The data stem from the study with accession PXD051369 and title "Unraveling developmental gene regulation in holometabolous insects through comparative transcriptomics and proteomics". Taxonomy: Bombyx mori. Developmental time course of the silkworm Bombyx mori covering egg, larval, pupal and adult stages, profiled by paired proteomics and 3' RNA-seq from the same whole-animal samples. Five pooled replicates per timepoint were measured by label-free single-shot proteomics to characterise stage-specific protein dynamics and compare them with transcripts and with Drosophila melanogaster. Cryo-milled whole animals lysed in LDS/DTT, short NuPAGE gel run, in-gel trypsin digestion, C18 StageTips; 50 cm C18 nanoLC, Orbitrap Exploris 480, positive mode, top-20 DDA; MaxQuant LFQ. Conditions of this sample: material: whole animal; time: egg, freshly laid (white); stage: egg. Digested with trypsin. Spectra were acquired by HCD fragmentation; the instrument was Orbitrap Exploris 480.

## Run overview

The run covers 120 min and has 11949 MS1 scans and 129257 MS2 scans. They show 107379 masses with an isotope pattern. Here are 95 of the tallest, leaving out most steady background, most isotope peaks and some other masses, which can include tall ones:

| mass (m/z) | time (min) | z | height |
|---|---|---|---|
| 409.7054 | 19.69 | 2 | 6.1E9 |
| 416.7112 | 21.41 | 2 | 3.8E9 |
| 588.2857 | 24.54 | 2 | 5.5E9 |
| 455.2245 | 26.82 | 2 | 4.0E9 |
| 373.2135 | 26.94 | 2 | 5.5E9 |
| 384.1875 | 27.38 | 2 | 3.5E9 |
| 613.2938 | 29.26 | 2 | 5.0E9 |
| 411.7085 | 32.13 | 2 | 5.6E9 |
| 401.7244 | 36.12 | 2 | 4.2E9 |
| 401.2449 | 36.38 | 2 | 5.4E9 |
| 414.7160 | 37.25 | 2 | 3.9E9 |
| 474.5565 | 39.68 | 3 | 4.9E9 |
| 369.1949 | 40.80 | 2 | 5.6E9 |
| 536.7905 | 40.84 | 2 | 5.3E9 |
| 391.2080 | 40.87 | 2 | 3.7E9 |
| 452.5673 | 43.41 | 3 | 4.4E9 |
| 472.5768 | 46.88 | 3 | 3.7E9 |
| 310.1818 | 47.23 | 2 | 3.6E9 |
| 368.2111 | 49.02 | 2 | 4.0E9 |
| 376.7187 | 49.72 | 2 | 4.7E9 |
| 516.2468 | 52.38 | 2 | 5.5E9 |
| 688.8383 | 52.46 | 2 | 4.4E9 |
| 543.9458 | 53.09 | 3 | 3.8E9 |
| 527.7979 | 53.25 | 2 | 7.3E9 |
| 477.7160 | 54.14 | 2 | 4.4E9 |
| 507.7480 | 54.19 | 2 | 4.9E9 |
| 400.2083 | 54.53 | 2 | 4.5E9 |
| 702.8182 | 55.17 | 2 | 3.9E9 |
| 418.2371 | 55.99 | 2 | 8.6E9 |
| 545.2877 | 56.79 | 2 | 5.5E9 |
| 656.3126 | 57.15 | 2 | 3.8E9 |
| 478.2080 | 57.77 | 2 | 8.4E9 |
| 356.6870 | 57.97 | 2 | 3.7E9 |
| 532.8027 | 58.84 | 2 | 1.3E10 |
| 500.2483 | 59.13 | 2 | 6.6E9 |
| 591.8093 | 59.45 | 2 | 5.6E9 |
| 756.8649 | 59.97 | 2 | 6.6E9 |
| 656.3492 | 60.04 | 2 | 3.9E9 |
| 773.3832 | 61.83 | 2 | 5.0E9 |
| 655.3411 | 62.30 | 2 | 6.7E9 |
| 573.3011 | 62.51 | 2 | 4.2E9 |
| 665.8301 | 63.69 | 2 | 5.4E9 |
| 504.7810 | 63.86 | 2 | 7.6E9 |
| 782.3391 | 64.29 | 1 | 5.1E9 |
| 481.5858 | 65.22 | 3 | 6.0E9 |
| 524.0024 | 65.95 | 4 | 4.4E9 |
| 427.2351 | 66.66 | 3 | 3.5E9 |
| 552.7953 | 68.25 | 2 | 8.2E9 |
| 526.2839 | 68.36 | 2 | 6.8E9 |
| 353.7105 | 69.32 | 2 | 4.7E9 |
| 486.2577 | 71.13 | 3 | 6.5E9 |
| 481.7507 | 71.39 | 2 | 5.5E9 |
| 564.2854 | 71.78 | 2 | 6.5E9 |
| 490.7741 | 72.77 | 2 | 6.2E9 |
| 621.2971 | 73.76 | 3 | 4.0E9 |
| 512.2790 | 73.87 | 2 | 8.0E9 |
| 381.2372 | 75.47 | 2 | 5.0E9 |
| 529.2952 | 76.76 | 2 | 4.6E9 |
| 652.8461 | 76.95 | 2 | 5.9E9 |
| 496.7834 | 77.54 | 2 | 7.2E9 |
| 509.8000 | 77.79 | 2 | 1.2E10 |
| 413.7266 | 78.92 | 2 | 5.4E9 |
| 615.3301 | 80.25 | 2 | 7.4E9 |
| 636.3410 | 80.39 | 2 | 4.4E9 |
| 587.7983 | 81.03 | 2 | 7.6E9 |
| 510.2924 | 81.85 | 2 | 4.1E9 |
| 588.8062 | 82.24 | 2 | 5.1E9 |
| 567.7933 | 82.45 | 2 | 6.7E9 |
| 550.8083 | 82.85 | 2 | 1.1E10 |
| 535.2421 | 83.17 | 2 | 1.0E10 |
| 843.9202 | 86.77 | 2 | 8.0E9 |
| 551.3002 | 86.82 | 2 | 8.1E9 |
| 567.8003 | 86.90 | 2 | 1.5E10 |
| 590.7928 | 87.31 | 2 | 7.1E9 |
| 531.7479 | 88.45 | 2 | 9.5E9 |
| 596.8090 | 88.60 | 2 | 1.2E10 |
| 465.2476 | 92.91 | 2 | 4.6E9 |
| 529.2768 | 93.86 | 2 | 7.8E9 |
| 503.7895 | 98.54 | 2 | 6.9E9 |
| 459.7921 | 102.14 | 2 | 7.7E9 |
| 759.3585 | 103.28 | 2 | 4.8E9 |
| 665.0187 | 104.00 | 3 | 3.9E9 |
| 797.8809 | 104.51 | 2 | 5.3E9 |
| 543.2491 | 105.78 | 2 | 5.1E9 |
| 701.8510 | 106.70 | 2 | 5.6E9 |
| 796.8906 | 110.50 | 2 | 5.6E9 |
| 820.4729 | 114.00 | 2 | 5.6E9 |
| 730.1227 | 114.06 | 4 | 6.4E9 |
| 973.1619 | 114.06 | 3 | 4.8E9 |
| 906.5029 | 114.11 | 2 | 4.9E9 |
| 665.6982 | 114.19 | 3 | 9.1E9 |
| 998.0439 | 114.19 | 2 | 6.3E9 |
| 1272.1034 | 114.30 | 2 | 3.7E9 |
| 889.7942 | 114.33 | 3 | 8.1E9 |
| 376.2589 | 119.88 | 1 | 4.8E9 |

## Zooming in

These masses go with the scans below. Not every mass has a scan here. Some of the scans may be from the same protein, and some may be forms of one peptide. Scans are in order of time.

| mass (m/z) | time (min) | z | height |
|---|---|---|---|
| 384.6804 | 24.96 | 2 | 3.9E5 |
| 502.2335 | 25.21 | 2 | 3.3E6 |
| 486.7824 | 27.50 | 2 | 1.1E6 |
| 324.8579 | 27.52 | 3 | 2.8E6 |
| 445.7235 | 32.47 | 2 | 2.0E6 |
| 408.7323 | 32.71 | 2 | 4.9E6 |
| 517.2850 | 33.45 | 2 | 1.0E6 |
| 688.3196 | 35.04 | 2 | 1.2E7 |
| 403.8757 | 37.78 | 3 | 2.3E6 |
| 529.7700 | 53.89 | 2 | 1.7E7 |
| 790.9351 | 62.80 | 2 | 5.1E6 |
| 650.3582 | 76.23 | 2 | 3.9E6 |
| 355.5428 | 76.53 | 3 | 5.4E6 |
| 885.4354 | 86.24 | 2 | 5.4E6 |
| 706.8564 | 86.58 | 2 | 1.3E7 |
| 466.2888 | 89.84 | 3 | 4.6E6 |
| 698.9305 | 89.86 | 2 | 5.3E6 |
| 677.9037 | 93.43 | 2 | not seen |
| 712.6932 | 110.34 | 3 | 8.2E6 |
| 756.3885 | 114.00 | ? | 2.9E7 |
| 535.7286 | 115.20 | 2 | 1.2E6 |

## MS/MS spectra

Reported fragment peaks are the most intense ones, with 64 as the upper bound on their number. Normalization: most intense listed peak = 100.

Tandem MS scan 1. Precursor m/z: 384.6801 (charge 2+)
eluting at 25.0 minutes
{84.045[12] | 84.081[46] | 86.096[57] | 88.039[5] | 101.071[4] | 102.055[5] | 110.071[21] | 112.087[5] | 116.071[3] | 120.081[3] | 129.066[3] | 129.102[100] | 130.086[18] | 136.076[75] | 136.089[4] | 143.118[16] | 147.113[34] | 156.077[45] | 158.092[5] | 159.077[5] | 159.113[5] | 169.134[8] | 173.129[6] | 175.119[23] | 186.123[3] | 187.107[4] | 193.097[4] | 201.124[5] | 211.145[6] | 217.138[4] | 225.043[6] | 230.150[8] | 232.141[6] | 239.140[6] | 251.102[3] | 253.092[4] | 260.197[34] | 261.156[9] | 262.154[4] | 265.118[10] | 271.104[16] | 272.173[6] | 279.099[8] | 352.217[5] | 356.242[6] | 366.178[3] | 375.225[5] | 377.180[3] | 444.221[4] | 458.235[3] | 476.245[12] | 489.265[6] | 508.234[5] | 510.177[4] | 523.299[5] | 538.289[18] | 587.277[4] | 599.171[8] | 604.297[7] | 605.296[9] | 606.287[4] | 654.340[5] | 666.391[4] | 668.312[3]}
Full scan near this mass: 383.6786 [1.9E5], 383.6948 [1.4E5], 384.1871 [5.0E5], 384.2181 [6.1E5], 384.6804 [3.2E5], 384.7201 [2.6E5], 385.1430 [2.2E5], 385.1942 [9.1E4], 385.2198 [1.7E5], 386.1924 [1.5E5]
Peak labels: 84.045 -> immonium E-H2O; 84.081 -> immonium K-NH3; 88.039 -> immonium D; 102.055 -> immonium E; 129.102 -> y1-H2O; 130.086 -> y1-NH3; 136.076 -> immonium Y; 147.113 -> y1; 186.123 -> y2-H2O; 187.107 -> y2-NH3; 251.102 -> a2; 261.156 -> y3; 279.099 -> b2; 489.265 -> y5; 587.277 -> y6-NH3; 604.297 -> y6; 605.296 -> y6 isotope
Peptide: YDVEGGK with an M+1 precursor
Confidence: about even

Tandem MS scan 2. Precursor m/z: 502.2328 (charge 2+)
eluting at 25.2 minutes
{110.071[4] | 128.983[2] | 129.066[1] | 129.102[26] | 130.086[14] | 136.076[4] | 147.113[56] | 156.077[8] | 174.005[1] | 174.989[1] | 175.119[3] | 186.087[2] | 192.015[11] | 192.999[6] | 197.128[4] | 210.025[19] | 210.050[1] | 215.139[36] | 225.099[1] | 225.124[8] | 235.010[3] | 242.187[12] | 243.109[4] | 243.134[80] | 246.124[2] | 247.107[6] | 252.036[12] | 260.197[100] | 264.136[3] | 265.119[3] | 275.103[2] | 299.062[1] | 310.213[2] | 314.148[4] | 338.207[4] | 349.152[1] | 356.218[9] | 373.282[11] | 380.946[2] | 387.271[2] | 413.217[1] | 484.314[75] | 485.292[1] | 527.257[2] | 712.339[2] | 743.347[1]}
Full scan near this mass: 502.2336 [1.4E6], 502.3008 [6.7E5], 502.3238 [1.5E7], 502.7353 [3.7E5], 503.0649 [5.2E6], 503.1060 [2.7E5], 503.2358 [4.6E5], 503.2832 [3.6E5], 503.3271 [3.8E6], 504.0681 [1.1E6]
Peak labels: no ion series assigned
Peptide: no reliable match

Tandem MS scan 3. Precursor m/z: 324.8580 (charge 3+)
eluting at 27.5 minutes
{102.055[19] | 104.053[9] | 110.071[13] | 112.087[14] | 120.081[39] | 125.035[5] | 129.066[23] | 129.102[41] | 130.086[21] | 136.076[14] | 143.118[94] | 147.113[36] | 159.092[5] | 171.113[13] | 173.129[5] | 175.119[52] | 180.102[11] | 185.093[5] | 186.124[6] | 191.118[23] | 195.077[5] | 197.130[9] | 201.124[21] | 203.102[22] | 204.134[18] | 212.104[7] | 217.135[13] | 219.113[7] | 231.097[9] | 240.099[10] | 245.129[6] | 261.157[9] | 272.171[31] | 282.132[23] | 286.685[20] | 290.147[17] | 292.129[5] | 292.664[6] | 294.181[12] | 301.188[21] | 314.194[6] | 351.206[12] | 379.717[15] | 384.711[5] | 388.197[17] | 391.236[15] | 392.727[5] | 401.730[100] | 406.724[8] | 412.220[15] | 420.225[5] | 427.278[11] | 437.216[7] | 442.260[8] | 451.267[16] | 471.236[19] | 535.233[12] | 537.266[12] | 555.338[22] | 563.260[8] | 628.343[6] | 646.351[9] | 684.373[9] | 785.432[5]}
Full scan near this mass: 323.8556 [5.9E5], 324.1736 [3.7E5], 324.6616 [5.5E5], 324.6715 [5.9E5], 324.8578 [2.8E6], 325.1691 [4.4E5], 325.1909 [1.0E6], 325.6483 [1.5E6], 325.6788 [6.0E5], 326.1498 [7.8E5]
Peak labels: 102.055 -> immonium E; 112.087 -> immonium R-NH3; 143.118 -> a2; 171.113 -> b2; 175.119 -> y1; 286.685 -> y4++; 314.194 -> y2-NH3; 351.206 -> y5++; 392.727 -> y6-H2O++; 401.730 -> y6++; 427.278 -> y3-NH3; 442.260 -> y7-H2O++; 451.267 -> y7++; 555.338 -> y4-NH3; 684.373 -> y5-NH3; 785.432 -> y6-NH3
Peptide: AVTEQLRR
Confidence: almost certain

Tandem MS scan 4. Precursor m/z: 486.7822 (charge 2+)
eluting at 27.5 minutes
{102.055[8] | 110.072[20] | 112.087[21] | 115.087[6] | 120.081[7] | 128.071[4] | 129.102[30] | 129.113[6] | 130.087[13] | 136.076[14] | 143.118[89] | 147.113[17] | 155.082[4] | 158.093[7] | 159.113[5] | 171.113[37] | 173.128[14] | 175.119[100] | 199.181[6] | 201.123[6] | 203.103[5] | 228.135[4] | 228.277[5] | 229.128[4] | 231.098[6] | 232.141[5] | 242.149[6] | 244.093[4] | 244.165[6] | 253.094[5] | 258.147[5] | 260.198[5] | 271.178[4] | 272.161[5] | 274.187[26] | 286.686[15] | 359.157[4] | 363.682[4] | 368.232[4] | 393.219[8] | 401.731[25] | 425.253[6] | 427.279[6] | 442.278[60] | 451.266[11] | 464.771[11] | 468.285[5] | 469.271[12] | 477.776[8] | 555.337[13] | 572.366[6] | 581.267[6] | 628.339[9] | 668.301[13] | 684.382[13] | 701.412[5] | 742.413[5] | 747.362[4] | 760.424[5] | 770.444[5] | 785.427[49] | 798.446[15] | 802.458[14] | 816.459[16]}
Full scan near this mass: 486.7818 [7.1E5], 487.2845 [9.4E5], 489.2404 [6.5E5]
Same neutral mass as scan 3, at another charge and at about the same time. Shared peaks include that scan's b2, y1, y4++, y6++ and y7++.
Peak labels: 102.055 -> immonium E; 112.087 -> immonium R-NH3; 129.113 -> immonium R; 143.118 -> a2; 158.093 -> y1-NH3; 171.113 -> b2; 173.128 -> int VT-CO; 175.119 -> y1; 201.123 -> int VT; 203.103 -> int TE-CO; 231.098 -> int TE; 242.149 -> int QL; 244.165 -> a3; 272.161 -> b3; 286.686 -> y4++; 359.157 -> int TEQ; 393.219 -> y6-NH3++; 401.731 -> y6++; 427.279 -> y3-NH3; 451.266 -> y7++; 477.776 -> precursor-H2O++; 555.337 -> y4-NH3; 572.366 -> y4; 684.382 -> y5-NH3; 701.412 -> y5; 785.427 -> y6-NH3; 798.446 -> b7; 802.458 -> y6
Peptide: AVTEQLRR
Confidence: highly likely

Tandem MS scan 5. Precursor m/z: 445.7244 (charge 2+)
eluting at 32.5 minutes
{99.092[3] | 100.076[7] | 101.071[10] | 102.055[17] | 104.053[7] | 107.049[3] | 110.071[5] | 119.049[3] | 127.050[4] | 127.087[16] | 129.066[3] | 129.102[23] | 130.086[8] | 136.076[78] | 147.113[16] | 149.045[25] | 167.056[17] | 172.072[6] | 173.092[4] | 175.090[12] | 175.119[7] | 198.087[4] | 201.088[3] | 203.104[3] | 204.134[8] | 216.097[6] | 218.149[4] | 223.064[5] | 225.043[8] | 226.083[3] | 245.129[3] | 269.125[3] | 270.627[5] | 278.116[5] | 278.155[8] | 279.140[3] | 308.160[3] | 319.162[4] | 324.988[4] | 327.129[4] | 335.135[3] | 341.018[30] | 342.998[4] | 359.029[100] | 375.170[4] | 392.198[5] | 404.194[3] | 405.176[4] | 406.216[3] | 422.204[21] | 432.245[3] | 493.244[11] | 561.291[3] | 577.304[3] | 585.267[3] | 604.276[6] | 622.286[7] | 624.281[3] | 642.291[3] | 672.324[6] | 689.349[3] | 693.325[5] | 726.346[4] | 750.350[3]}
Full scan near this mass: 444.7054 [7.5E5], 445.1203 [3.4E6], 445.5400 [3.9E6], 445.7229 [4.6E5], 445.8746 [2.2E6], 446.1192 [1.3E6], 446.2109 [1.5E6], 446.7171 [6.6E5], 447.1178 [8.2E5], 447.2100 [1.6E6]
Peak labels: 102.055 -> immonium E; 104.053 -> immonium M; 129.102 -> y1-H2O; 130.086 -> y1-NH3; 147.113 -> y1; 172.072 -> b2; 218.149 -> y2; 226.083 -> b3-NH3; 577.304 -> y5
Peptide: GNAAEMVAK
Confidence: highly likely

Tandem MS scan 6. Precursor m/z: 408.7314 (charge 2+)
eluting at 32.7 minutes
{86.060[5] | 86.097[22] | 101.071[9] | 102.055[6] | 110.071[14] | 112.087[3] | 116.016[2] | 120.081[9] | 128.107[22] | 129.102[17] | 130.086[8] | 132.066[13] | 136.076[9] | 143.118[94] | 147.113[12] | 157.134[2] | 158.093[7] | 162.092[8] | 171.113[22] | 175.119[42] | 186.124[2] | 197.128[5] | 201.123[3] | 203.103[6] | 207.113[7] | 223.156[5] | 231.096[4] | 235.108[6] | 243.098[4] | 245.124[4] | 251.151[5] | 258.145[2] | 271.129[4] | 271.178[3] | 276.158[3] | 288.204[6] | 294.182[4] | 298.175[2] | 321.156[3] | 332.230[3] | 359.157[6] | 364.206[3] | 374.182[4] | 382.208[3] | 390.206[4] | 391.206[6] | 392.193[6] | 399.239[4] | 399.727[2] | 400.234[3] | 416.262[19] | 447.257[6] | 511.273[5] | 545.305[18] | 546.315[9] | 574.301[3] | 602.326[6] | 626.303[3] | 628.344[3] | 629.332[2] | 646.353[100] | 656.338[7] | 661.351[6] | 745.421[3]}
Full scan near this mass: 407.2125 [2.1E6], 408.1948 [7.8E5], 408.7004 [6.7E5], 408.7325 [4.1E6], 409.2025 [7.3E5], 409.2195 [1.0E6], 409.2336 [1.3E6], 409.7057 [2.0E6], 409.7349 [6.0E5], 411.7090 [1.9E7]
Compared with scan 4, this peptide measures about 156.10 Da lighter. Recurring here: that scan's b2 and y1. Moved by the same mass: scan 4's y4 to 416.262 (y3 here), y5 to 545.305 (y4 here), y6 to 646.353 (y5 here).
Peak labels: 86.097 -> immonium L/I; 101.071 -> immonium Q; 102.055 -> immonium E; 112.087 -> immonium R-NH3; 143.118 -> a2; 158.093 -> y1-NH3; 171.113 -> b2; 175.119 -> y1; 201.123 -> int VT; 203.103 -> int TE-CO; 231.096 -> int TE; 271.178 -> y2-NH3; 288.204 -> y2; 359.157 -> int TEQ; 364.206 -> y6-H2O++; 399.239 -> y3-NH3; 399.727 -> precursor-H2O++; 416.262 -> y3; 545.305 -> y4; 628.344 -> y5-H2O; 629.332 -> y5-NH3; 646.353 -> y5; 745.421 -> y6
Peptide: AVTEQLR
Confidence: almost certain

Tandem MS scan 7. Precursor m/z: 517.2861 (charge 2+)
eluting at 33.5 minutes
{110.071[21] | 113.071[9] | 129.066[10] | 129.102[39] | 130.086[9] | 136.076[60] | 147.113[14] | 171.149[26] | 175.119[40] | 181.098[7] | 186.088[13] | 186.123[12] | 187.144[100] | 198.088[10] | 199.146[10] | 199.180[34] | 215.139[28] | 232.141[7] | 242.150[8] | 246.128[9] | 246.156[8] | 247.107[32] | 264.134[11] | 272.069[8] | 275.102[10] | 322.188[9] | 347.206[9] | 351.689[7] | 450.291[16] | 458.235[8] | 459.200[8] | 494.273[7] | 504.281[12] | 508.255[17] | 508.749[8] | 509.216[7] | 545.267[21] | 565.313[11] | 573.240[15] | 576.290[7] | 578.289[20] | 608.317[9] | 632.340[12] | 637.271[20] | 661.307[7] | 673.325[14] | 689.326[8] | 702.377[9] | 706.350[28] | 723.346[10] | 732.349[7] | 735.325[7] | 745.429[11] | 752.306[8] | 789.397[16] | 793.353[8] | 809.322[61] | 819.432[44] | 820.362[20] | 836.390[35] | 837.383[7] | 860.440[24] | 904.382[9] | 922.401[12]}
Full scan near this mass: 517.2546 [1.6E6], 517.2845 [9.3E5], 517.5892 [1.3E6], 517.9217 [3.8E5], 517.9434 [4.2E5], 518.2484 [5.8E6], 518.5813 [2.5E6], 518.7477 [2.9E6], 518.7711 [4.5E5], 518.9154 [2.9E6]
Peak labels: 175.119 -> y1; 187.144 -> a2; 215.139 -> b2; 578.289 -> y5; 689.326 -> y6-NH3; 706.350 -> y6; 819.432 -> y7
Peptide: TIIQQTSSR
Confidence: highly likely

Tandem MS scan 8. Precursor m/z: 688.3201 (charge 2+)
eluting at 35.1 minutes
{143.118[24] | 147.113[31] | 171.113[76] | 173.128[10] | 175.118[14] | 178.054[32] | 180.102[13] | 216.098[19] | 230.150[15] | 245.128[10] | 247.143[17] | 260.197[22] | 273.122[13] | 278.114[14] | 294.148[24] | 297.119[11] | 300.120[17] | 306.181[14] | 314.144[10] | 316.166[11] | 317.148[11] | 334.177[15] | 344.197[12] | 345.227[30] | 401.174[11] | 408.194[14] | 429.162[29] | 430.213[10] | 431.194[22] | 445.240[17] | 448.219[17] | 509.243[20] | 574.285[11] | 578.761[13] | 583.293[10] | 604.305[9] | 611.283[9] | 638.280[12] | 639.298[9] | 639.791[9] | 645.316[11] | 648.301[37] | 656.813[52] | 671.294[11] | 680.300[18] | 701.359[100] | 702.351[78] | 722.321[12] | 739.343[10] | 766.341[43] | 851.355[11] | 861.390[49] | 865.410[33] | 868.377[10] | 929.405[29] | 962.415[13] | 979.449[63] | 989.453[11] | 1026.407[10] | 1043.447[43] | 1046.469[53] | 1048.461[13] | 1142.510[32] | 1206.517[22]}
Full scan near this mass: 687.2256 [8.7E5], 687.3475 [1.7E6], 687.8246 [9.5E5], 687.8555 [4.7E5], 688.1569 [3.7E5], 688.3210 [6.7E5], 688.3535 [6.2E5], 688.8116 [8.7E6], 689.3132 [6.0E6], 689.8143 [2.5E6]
Peak labels: 173.128 -> a2; 175.118 -> y1; 294.148 -> y6-NH3++; 345.227 -> y3; 431.194 -> y8++; 604.305 -> y6; 701.359 -> y7; 861.390 -> y8; 989.453 -> y9; 1046.469 -> y10
Peptide: ISQ[Deamidated]GQC[Carbamidomethyl]PGSDGIR
Confidence: more likely than not
Close rivals: ISQGQC[Carbamidomethyl]PGSDGIR with an M+1 precursor [less likely]

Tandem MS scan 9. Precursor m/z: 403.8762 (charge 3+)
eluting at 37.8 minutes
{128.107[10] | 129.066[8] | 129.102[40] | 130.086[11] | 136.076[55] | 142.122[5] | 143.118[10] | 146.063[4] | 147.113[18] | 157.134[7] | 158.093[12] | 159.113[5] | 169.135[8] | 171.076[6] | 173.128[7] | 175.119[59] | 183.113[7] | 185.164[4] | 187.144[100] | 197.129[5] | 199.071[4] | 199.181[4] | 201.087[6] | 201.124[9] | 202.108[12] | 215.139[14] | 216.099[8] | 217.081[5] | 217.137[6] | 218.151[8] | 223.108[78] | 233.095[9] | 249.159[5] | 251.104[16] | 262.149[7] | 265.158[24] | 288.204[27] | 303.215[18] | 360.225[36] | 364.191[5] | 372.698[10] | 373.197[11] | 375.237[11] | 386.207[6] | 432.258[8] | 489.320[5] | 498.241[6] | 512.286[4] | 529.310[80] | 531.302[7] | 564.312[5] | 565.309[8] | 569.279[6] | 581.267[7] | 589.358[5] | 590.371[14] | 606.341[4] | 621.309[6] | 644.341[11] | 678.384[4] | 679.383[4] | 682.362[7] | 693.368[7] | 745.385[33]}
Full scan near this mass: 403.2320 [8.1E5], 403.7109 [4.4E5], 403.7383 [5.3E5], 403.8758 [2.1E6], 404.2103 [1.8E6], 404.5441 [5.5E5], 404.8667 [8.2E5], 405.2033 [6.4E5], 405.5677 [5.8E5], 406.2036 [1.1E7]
Peak labels: 136.076 -> immonium Y; 158.093 -> y1-NH3; 173.128 -> int LS-CO; 175.119 -> y1; 183.113 -> int LS-H2O; 187.144 -> a2; 197.129 -> b2-H2O; 199.071 -> int TD-H2O; 201.124 -> int LS; 215.139 -> b2; 217.081 -> int TD; 223.108 -> int SY-CO; 251.104 -> int SY; 265.158 -> y4++; 303.215 -> y2; 364.191 -> y6-H2O++; 373.197 -> y6++; 432.258 -> y3; 498.241 -> y8++; 512.286 -> y4-NH3; 529.310 -> y4; 644.341 -> y5; 745.385 -> y6
Peptide: TLSYTDPEKR
Confidence: almost certain

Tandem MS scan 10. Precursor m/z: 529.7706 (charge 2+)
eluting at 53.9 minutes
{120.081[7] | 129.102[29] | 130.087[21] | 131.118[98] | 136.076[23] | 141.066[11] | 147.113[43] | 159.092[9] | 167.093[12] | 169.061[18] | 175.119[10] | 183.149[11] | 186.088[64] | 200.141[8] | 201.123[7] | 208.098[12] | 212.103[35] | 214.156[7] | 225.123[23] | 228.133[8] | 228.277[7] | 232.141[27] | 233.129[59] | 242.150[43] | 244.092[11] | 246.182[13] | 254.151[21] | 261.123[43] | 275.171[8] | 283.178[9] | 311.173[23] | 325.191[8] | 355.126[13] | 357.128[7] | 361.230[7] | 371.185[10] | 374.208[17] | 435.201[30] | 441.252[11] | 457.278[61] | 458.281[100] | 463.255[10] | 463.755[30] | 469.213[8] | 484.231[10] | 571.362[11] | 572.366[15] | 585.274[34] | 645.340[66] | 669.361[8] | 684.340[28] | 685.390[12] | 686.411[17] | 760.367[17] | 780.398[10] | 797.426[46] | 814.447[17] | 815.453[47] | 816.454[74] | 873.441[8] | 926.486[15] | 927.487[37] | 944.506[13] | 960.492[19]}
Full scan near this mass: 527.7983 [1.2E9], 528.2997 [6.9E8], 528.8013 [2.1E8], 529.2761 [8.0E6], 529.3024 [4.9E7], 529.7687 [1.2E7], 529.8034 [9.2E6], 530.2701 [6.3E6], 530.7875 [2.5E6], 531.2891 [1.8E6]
Peak labels: 129.102 -> y1-H2O; 130.087 -> y1-NH3; 147.113 -> y1; 169.061 -> b2-NH3; 186.088 -> b2; 275.171 -> y3; 435.201 -> y4; 645.340 -> y6; 760.367 -> y7
Peptide: ANLDPIC[Carbamidomethyl]AGK
Confidence: almost certain

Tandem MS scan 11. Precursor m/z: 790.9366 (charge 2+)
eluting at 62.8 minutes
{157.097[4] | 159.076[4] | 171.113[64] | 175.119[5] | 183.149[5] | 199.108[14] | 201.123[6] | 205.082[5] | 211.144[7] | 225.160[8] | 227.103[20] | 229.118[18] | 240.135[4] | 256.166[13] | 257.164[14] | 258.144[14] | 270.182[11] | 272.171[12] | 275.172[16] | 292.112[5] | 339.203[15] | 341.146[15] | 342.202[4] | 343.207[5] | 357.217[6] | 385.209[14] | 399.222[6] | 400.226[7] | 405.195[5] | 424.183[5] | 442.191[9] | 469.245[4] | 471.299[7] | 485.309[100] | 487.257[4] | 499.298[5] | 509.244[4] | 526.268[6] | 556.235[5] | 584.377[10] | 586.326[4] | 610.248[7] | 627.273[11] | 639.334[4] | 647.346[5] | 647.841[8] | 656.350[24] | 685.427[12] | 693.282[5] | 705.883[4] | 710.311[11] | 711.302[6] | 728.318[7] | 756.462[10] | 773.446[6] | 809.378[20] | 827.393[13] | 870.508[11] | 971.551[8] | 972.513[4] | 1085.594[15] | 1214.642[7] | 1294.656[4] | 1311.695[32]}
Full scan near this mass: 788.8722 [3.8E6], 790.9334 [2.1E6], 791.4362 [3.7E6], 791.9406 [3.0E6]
Peak labels: 171.113 -> b2; 183.149 -> int PI-CO; 199.108 -> int PE-CO; 201.123 -> int TV; 211.144 -> int PI; 227.103 -> int PE; 257.164 -> y2-H2O; 258.144 -> y2-NH3; 270.182 -> b3; 275.172 -> y2; 339.203 -> int PIQ; 341.146 -> int PEN; 442.191 -> int PENT; 485.309 -> y4; 556.235 -> int PENTN; 584.377 -> y5; 627.273 -> int PENTNA; 647.346 -> y12-H2O++; 647.841 -> y12-NH3++; 656.350 -> y12++; 685.427 -> y6; 705.883 -> y13++; 756.462 -> y7; 870.508 -> y8; 971.551 -> y9; 1085.594 -> y10; 1214.642 -> y11; 1294.656 -> y12-NH3; 1311.695 -> y12
Peptide: AVVPENTNATVPIQK
Confidence: almost certain

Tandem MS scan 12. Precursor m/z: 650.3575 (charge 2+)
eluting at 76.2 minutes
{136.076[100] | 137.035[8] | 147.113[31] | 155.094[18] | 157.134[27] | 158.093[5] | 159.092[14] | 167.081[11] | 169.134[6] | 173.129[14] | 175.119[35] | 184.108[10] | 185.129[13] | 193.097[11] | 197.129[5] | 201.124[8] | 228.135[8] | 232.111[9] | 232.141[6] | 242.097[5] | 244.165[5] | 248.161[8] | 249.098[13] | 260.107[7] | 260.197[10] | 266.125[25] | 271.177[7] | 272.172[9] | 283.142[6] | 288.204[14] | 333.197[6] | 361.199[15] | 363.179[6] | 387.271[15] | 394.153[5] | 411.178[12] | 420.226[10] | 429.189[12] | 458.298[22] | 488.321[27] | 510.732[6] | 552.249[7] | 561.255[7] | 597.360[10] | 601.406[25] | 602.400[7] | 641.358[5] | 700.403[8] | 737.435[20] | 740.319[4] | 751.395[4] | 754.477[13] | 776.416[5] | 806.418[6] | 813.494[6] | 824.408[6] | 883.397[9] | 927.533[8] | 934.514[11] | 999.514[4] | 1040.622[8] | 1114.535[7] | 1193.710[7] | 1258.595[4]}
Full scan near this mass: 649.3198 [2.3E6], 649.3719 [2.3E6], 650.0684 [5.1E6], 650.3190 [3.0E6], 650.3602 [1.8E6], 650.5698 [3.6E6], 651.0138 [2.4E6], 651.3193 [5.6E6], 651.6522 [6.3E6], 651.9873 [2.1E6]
Peak labels: 147.113 -> y1; 232.111 -> a2; 242.097 -> b2-H2O; 248.161 -> y2; 260.107 -> b2; 458.298 -> y4; 641.358 -> precursor-H2O++; 700.403 -> y6; 813.494 -> y7; 824.408 -> b7-H2O; 927.533 -> y8; 1040.622 -> y9
Peptide: QMLNLNQPLTK
Confidence: almost certain

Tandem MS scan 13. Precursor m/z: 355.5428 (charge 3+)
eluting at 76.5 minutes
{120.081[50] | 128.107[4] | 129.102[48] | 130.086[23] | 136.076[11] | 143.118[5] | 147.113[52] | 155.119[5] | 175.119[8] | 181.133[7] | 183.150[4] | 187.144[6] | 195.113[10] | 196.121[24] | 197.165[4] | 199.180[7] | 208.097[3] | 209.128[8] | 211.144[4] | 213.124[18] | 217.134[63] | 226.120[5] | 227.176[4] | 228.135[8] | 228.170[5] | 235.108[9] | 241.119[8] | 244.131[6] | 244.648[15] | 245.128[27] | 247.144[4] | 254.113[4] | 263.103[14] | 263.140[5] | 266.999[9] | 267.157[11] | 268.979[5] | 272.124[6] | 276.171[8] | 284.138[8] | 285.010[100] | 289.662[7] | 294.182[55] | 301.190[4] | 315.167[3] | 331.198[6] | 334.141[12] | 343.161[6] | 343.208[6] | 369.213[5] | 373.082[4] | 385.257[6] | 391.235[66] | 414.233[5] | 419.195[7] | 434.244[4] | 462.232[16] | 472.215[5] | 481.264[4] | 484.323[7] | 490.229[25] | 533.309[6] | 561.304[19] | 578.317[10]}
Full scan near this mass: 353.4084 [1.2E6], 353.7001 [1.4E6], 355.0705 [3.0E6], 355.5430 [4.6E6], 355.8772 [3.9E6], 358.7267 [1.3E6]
Peak labels: 120.081 -> immonium F; 129.102 -> y1-H2O; 130.086 -> y1-NH3; 147.113 -> y1; 196.121 -> y3++; 211.144 -> b2-NH3; 228.170 -> b2; 276.171 -> y2-H2O; 294.182 -> y2; 334.141 -> int DFA; 391.235 -> y3; 462.232 -> int KDFA; 533.309 -> a5; 561.304 -> b5
Peptide: VKDFAIPFK
Confidence: more likely than not

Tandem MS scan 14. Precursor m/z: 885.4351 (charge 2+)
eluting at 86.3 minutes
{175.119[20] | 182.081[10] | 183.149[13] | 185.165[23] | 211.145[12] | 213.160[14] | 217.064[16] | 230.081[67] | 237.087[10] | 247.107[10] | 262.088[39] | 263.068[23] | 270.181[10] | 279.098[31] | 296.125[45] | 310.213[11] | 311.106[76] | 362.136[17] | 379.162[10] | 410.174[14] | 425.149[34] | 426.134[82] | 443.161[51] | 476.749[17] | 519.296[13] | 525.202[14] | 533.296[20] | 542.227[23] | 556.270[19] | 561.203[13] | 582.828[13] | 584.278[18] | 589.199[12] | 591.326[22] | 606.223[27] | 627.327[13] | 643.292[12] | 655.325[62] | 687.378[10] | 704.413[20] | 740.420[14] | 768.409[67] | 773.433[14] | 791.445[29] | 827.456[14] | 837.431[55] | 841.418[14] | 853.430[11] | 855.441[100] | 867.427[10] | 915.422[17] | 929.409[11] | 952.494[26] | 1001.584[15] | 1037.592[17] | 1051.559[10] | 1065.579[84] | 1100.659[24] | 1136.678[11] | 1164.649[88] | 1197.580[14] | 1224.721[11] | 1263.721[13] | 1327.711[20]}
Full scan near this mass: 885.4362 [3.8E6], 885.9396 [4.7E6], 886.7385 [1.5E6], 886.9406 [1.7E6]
Peak labels: no ion series assigned
Peptide: no peptide assigned

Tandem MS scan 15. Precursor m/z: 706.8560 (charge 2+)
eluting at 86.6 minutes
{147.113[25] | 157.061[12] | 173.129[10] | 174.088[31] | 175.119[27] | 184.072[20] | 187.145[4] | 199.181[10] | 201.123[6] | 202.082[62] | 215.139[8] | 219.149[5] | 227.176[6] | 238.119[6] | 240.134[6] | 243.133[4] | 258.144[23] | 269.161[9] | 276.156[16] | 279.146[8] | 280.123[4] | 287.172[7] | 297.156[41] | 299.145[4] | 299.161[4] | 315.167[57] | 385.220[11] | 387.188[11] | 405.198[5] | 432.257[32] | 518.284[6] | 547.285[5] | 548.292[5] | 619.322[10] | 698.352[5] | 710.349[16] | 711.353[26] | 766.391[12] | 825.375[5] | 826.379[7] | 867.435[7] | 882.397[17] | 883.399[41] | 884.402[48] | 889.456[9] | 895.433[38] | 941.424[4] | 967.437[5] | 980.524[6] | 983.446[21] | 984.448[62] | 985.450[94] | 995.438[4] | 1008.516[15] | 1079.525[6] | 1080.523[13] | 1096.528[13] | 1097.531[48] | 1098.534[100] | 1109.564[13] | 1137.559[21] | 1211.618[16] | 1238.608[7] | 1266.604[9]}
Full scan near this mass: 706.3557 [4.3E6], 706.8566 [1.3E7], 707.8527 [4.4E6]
Peak labels: 147.113 -> y1; 258.144 -> y2-H2O; 276.156 -> y2; 385.220 -> b3; 387.188 -> y3-H2O; 405.198 -> y3; 518.284 -> y4; 619.322 -> b5; 766.391 -> b6; 867.435 -> a7; 895.433 -> b7; 980.524 -> a8; 1008.516 -> b8; 1109.564 -> a9; 1137.559 -> b9; 1238.608 -> a10; 1266.604 -> b10
Peptide: RLDSFFELEEK
Confidence: almost certain

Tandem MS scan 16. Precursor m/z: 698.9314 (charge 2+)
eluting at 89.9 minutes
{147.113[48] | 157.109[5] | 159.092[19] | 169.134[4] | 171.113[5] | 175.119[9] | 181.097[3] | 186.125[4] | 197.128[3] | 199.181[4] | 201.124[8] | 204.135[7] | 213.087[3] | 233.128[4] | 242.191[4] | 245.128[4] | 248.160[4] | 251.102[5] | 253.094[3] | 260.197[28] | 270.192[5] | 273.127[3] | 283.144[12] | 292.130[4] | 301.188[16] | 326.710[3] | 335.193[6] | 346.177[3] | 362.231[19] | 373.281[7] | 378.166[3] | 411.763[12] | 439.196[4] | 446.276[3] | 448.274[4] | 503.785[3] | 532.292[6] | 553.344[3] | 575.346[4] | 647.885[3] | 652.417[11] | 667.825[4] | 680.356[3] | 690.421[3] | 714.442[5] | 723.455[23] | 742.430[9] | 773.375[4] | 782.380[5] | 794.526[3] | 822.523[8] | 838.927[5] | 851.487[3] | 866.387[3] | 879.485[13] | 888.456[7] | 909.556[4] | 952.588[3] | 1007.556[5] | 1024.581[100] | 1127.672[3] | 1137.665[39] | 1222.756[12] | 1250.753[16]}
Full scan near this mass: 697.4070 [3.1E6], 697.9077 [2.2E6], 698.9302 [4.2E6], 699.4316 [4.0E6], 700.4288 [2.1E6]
Peak labels: 147.113 -> y1; 169.134 -> int PV-CO; 171.113 -> int VA; 197.128 -> int PV; 260.197 -> y2; 270.192 -> b2; 326.710 -> b6++; 362.231 -> b7++; 373.281 -> y3; 411.763 -> b8++; 446.276 -> b9-H2O++; 503.785 -> b10-H2O++; 553.344 -> b5; 575.346 -> y5; 652.417 -> b6; 690.421 -> precursor-NH3++; 723.455 -> b7; 794.526 -> a8; 822.523 -> b8; 909.556 -> b9; 1007.556 -> b10-NH3; 1024.581 -> b10; 1127.672 -> y11; 1137.665 -> b11; 1222.756 -> y12-H2O; 1250.753 -> b12
Peptide: RIPVSVAVSDIIK
Confidence: almost certain

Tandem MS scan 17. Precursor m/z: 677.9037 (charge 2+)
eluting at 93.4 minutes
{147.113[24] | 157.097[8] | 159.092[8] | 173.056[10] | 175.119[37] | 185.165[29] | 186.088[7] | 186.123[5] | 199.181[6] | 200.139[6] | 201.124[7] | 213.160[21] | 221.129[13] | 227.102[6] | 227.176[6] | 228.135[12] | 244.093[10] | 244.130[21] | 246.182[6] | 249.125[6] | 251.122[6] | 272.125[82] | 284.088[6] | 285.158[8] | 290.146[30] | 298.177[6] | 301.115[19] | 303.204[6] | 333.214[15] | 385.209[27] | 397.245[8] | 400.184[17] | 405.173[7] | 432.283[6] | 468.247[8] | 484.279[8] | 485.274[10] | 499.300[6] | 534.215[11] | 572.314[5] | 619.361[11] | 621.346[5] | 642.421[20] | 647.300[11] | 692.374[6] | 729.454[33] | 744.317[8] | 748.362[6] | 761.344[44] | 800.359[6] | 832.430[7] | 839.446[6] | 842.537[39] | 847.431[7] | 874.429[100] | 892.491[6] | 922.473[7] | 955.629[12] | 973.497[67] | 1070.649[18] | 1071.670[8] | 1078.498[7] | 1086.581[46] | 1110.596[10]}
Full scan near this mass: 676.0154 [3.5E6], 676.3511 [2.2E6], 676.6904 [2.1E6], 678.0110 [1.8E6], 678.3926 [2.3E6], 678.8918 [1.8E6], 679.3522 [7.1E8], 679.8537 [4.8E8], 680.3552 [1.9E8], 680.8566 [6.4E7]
Peak labels: 147.113 -> y1; 157.097 -> b2; 246.182 -> y2; 285.158 -> b3; 298.177 -> int ISP; 301.115 -> int GQD; 333.214 -> y3; 397.245 -> int SPLV; 400.184 -> b4; 432.283 -> y4; 619.361 -> y12-H2O++; 642.421 -> y6; 729.454 -> y7; 842.537 -> y8; 955.629 -> y9; 1070.649 -> y10
Peptide: VGQDIISPLVSVK
Confidence: almost certain

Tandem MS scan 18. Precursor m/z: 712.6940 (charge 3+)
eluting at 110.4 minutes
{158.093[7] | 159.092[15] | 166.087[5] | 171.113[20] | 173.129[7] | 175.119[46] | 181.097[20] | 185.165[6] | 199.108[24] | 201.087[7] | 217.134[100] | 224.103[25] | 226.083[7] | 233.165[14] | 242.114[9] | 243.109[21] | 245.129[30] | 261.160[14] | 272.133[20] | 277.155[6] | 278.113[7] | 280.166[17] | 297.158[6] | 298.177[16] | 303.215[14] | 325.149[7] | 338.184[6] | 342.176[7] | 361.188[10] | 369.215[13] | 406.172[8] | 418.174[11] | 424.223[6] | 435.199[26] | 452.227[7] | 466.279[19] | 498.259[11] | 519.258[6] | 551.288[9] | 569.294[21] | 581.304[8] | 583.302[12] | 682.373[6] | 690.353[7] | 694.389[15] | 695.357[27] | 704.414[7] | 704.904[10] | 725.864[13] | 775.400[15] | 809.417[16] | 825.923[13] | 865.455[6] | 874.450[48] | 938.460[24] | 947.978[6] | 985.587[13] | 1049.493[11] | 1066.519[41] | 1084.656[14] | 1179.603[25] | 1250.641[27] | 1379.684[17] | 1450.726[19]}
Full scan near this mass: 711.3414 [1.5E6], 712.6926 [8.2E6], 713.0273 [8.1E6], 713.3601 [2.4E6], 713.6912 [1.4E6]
Peak labels: 158.093 -> y1-NH3; 171.113 -> int VA; 175.119 -> y1; 181.097 -> int PT-H2O; 199.108 -> int PT; 201.087 -> int AE; 217.134 -> int PF-CO; 224.103 -> b3-H2O; 242.114 -> b3; 245.129 -> int PF; 280.166 -> int PTV-H2O; 298.177 -> int PTV; 338.184 -> y2; 369.215 -> int PTVA; 466.279 -> y3; 498.259 -> int PTVAE; 569.294 -> int PTVAEA; 581.304 -> y4; 694.389 -> y5; 725.864 -> y12++; 775.400 -> y13++; 809.417 -> y6; 825.923 -> y14++; 874.450 -> y15++; 938.460 -> y7; 947.978 -> y16++; 1049.493 -> y8-NH3; 1066.519 -> y8; 1179.603 -> y9; 1250.641 -> y10; 1379.684 -> y11; 1450.726 -> y12
Peptide: GSPFPTVAEAIQEDLDKYR
Confidence: almost certain

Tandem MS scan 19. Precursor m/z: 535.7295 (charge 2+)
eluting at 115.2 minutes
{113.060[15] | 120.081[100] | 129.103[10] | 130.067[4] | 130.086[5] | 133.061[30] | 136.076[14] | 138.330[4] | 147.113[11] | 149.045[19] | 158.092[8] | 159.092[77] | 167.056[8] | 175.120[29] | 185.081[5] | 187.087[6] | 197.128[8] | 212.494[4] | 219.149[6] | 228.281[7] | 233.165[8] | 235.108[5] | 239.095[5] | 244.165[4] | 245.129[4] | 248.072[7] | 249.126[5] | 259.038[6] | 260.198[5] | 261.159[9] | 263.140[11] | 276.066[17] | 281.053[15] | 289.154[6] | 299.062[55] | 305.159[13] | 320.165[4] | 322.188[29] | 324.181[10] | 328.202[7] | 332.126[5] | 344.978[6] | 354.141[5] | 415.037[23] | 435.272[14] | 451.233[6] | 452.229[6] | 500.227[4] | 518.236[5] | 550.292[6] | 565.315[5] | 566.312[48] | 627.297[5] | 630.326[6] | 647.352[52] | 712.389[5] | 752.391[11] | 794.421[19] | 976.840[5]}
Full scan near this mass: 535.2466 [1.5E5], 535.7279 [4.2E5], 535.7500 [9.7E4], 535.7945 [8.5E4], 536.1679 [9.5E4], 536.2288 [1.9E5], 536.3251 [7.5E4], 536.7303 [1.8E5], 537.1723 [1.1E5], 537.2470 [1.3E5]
Peak labels: no ion series assigned
Peptide: unknown

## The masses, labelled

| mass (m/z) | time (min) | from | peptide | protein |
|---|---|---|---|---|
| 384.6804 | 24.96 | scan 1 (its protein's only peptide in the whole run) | YDVEGGK with an M+1 precursor (uncertain) | Calponin-homology (CH) domain-containing protein (A0A8R2LWU6), if the peptide is right (rests on one peptide) |
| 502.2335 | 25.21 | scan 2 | unknown | - |
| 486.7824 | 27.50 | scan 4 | AVTEQLRR | G protein gamma domain-containing protein (A0A8R1WEP0) |
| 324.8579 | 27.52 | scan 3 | AVTEQLRR | G protein gamma domain-containing protein (A0A8R1WEP0) |
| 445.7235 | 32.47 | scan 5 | GNAAEMVAK | Protein sly1 homolog (A0A8R2AJ49) |
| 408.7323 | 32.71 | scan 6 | AVTEQLR | G protein gamma domain-containing protein (A0A8R1WEP0) |
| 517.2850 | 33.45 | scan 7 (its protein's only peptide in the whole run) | TIIQQTSSR | Calponin-homology (CH) domain-containing protein (A0A8R2LWU6) (rests on one peptide) |
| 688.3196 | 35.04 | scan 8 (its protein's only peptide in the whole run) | ISQ[Deamidated]GQC[Carbamidomethyl]PGSDGIR (uncertain) | Kazal-type proteinase inhibitor (Q2F5Q6) (rests on one peptide) |
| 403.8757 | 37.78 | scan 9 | TLSYTDPEKR | Salivary secreted peptide (A0A8R2APW2) |
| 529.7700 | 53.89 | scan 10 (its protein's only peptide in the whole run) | ANLDPIC[Carbamidomethyl]AGK | Kazal-type proteinase inhibitor (Q2F5Q6) (rests on one peptide) |
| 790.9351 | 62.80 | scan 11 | AVVPENTNATVPIQK | Protein sly1 homolog (A0A8R2AJ49) |
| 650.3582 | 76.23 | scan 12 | QMLNLNQPLTK | Protein sly1 homolog (A0A8R2AJ49) |
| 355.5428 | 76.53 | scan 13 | VKDFAIPFK (uncertain) | Salivary secreted peptide (A0A8R2APW2), if the peptide is right |
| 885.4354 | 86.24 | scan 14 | unknown | - |
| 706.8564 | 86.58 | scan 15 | RLDSFFELEEK | Protein sly1 homolog (A0A8R2AJ49) |
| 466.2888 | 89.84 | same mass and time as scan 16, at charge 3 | RIPVSVAVSDIIK | G protein gamma domain-containing protein (A0A8R1WEP0) |
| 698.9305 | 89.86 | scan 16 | RIPVSVAVSDIIK | G protein gamma domain-containing protein (A0A8R1WEP0) |
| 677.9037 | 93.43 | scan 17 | VGQDIISPLVSVK | Protein sly1 homolog (A0A8R2AJ49) |
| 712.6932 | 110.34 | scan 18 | GSPFPTVAEAIQEDLDKYR | Protein sly1 homolog (A0A8R2AJ49) |
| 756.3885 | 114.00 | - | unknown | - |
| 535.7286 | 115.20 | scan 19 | unknown | - |

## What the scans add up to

- Scans 3, 4, 6 and 16: 3 peptides of G protein gamma domain-containing protein (A0A8R1WEP0). These scans cover residues 13-20 and 26-38 of its 70 residues.
- Scans 5, 11, 12, 15, 17 and 18: 6 peptides of Protein sly1 homolog (A0A8R2AJ49). These scans cover residues 14-24, 40-52, 204-212, 281-295, 315-333 and 401-411 of its 630 residues.
- Scans 8 and 10: 2 peptides of Kazal-type proteinase inhibitor (692945, Q2F5Q6). These scans cover residues 45-54 and 82-94 of its 96 residues.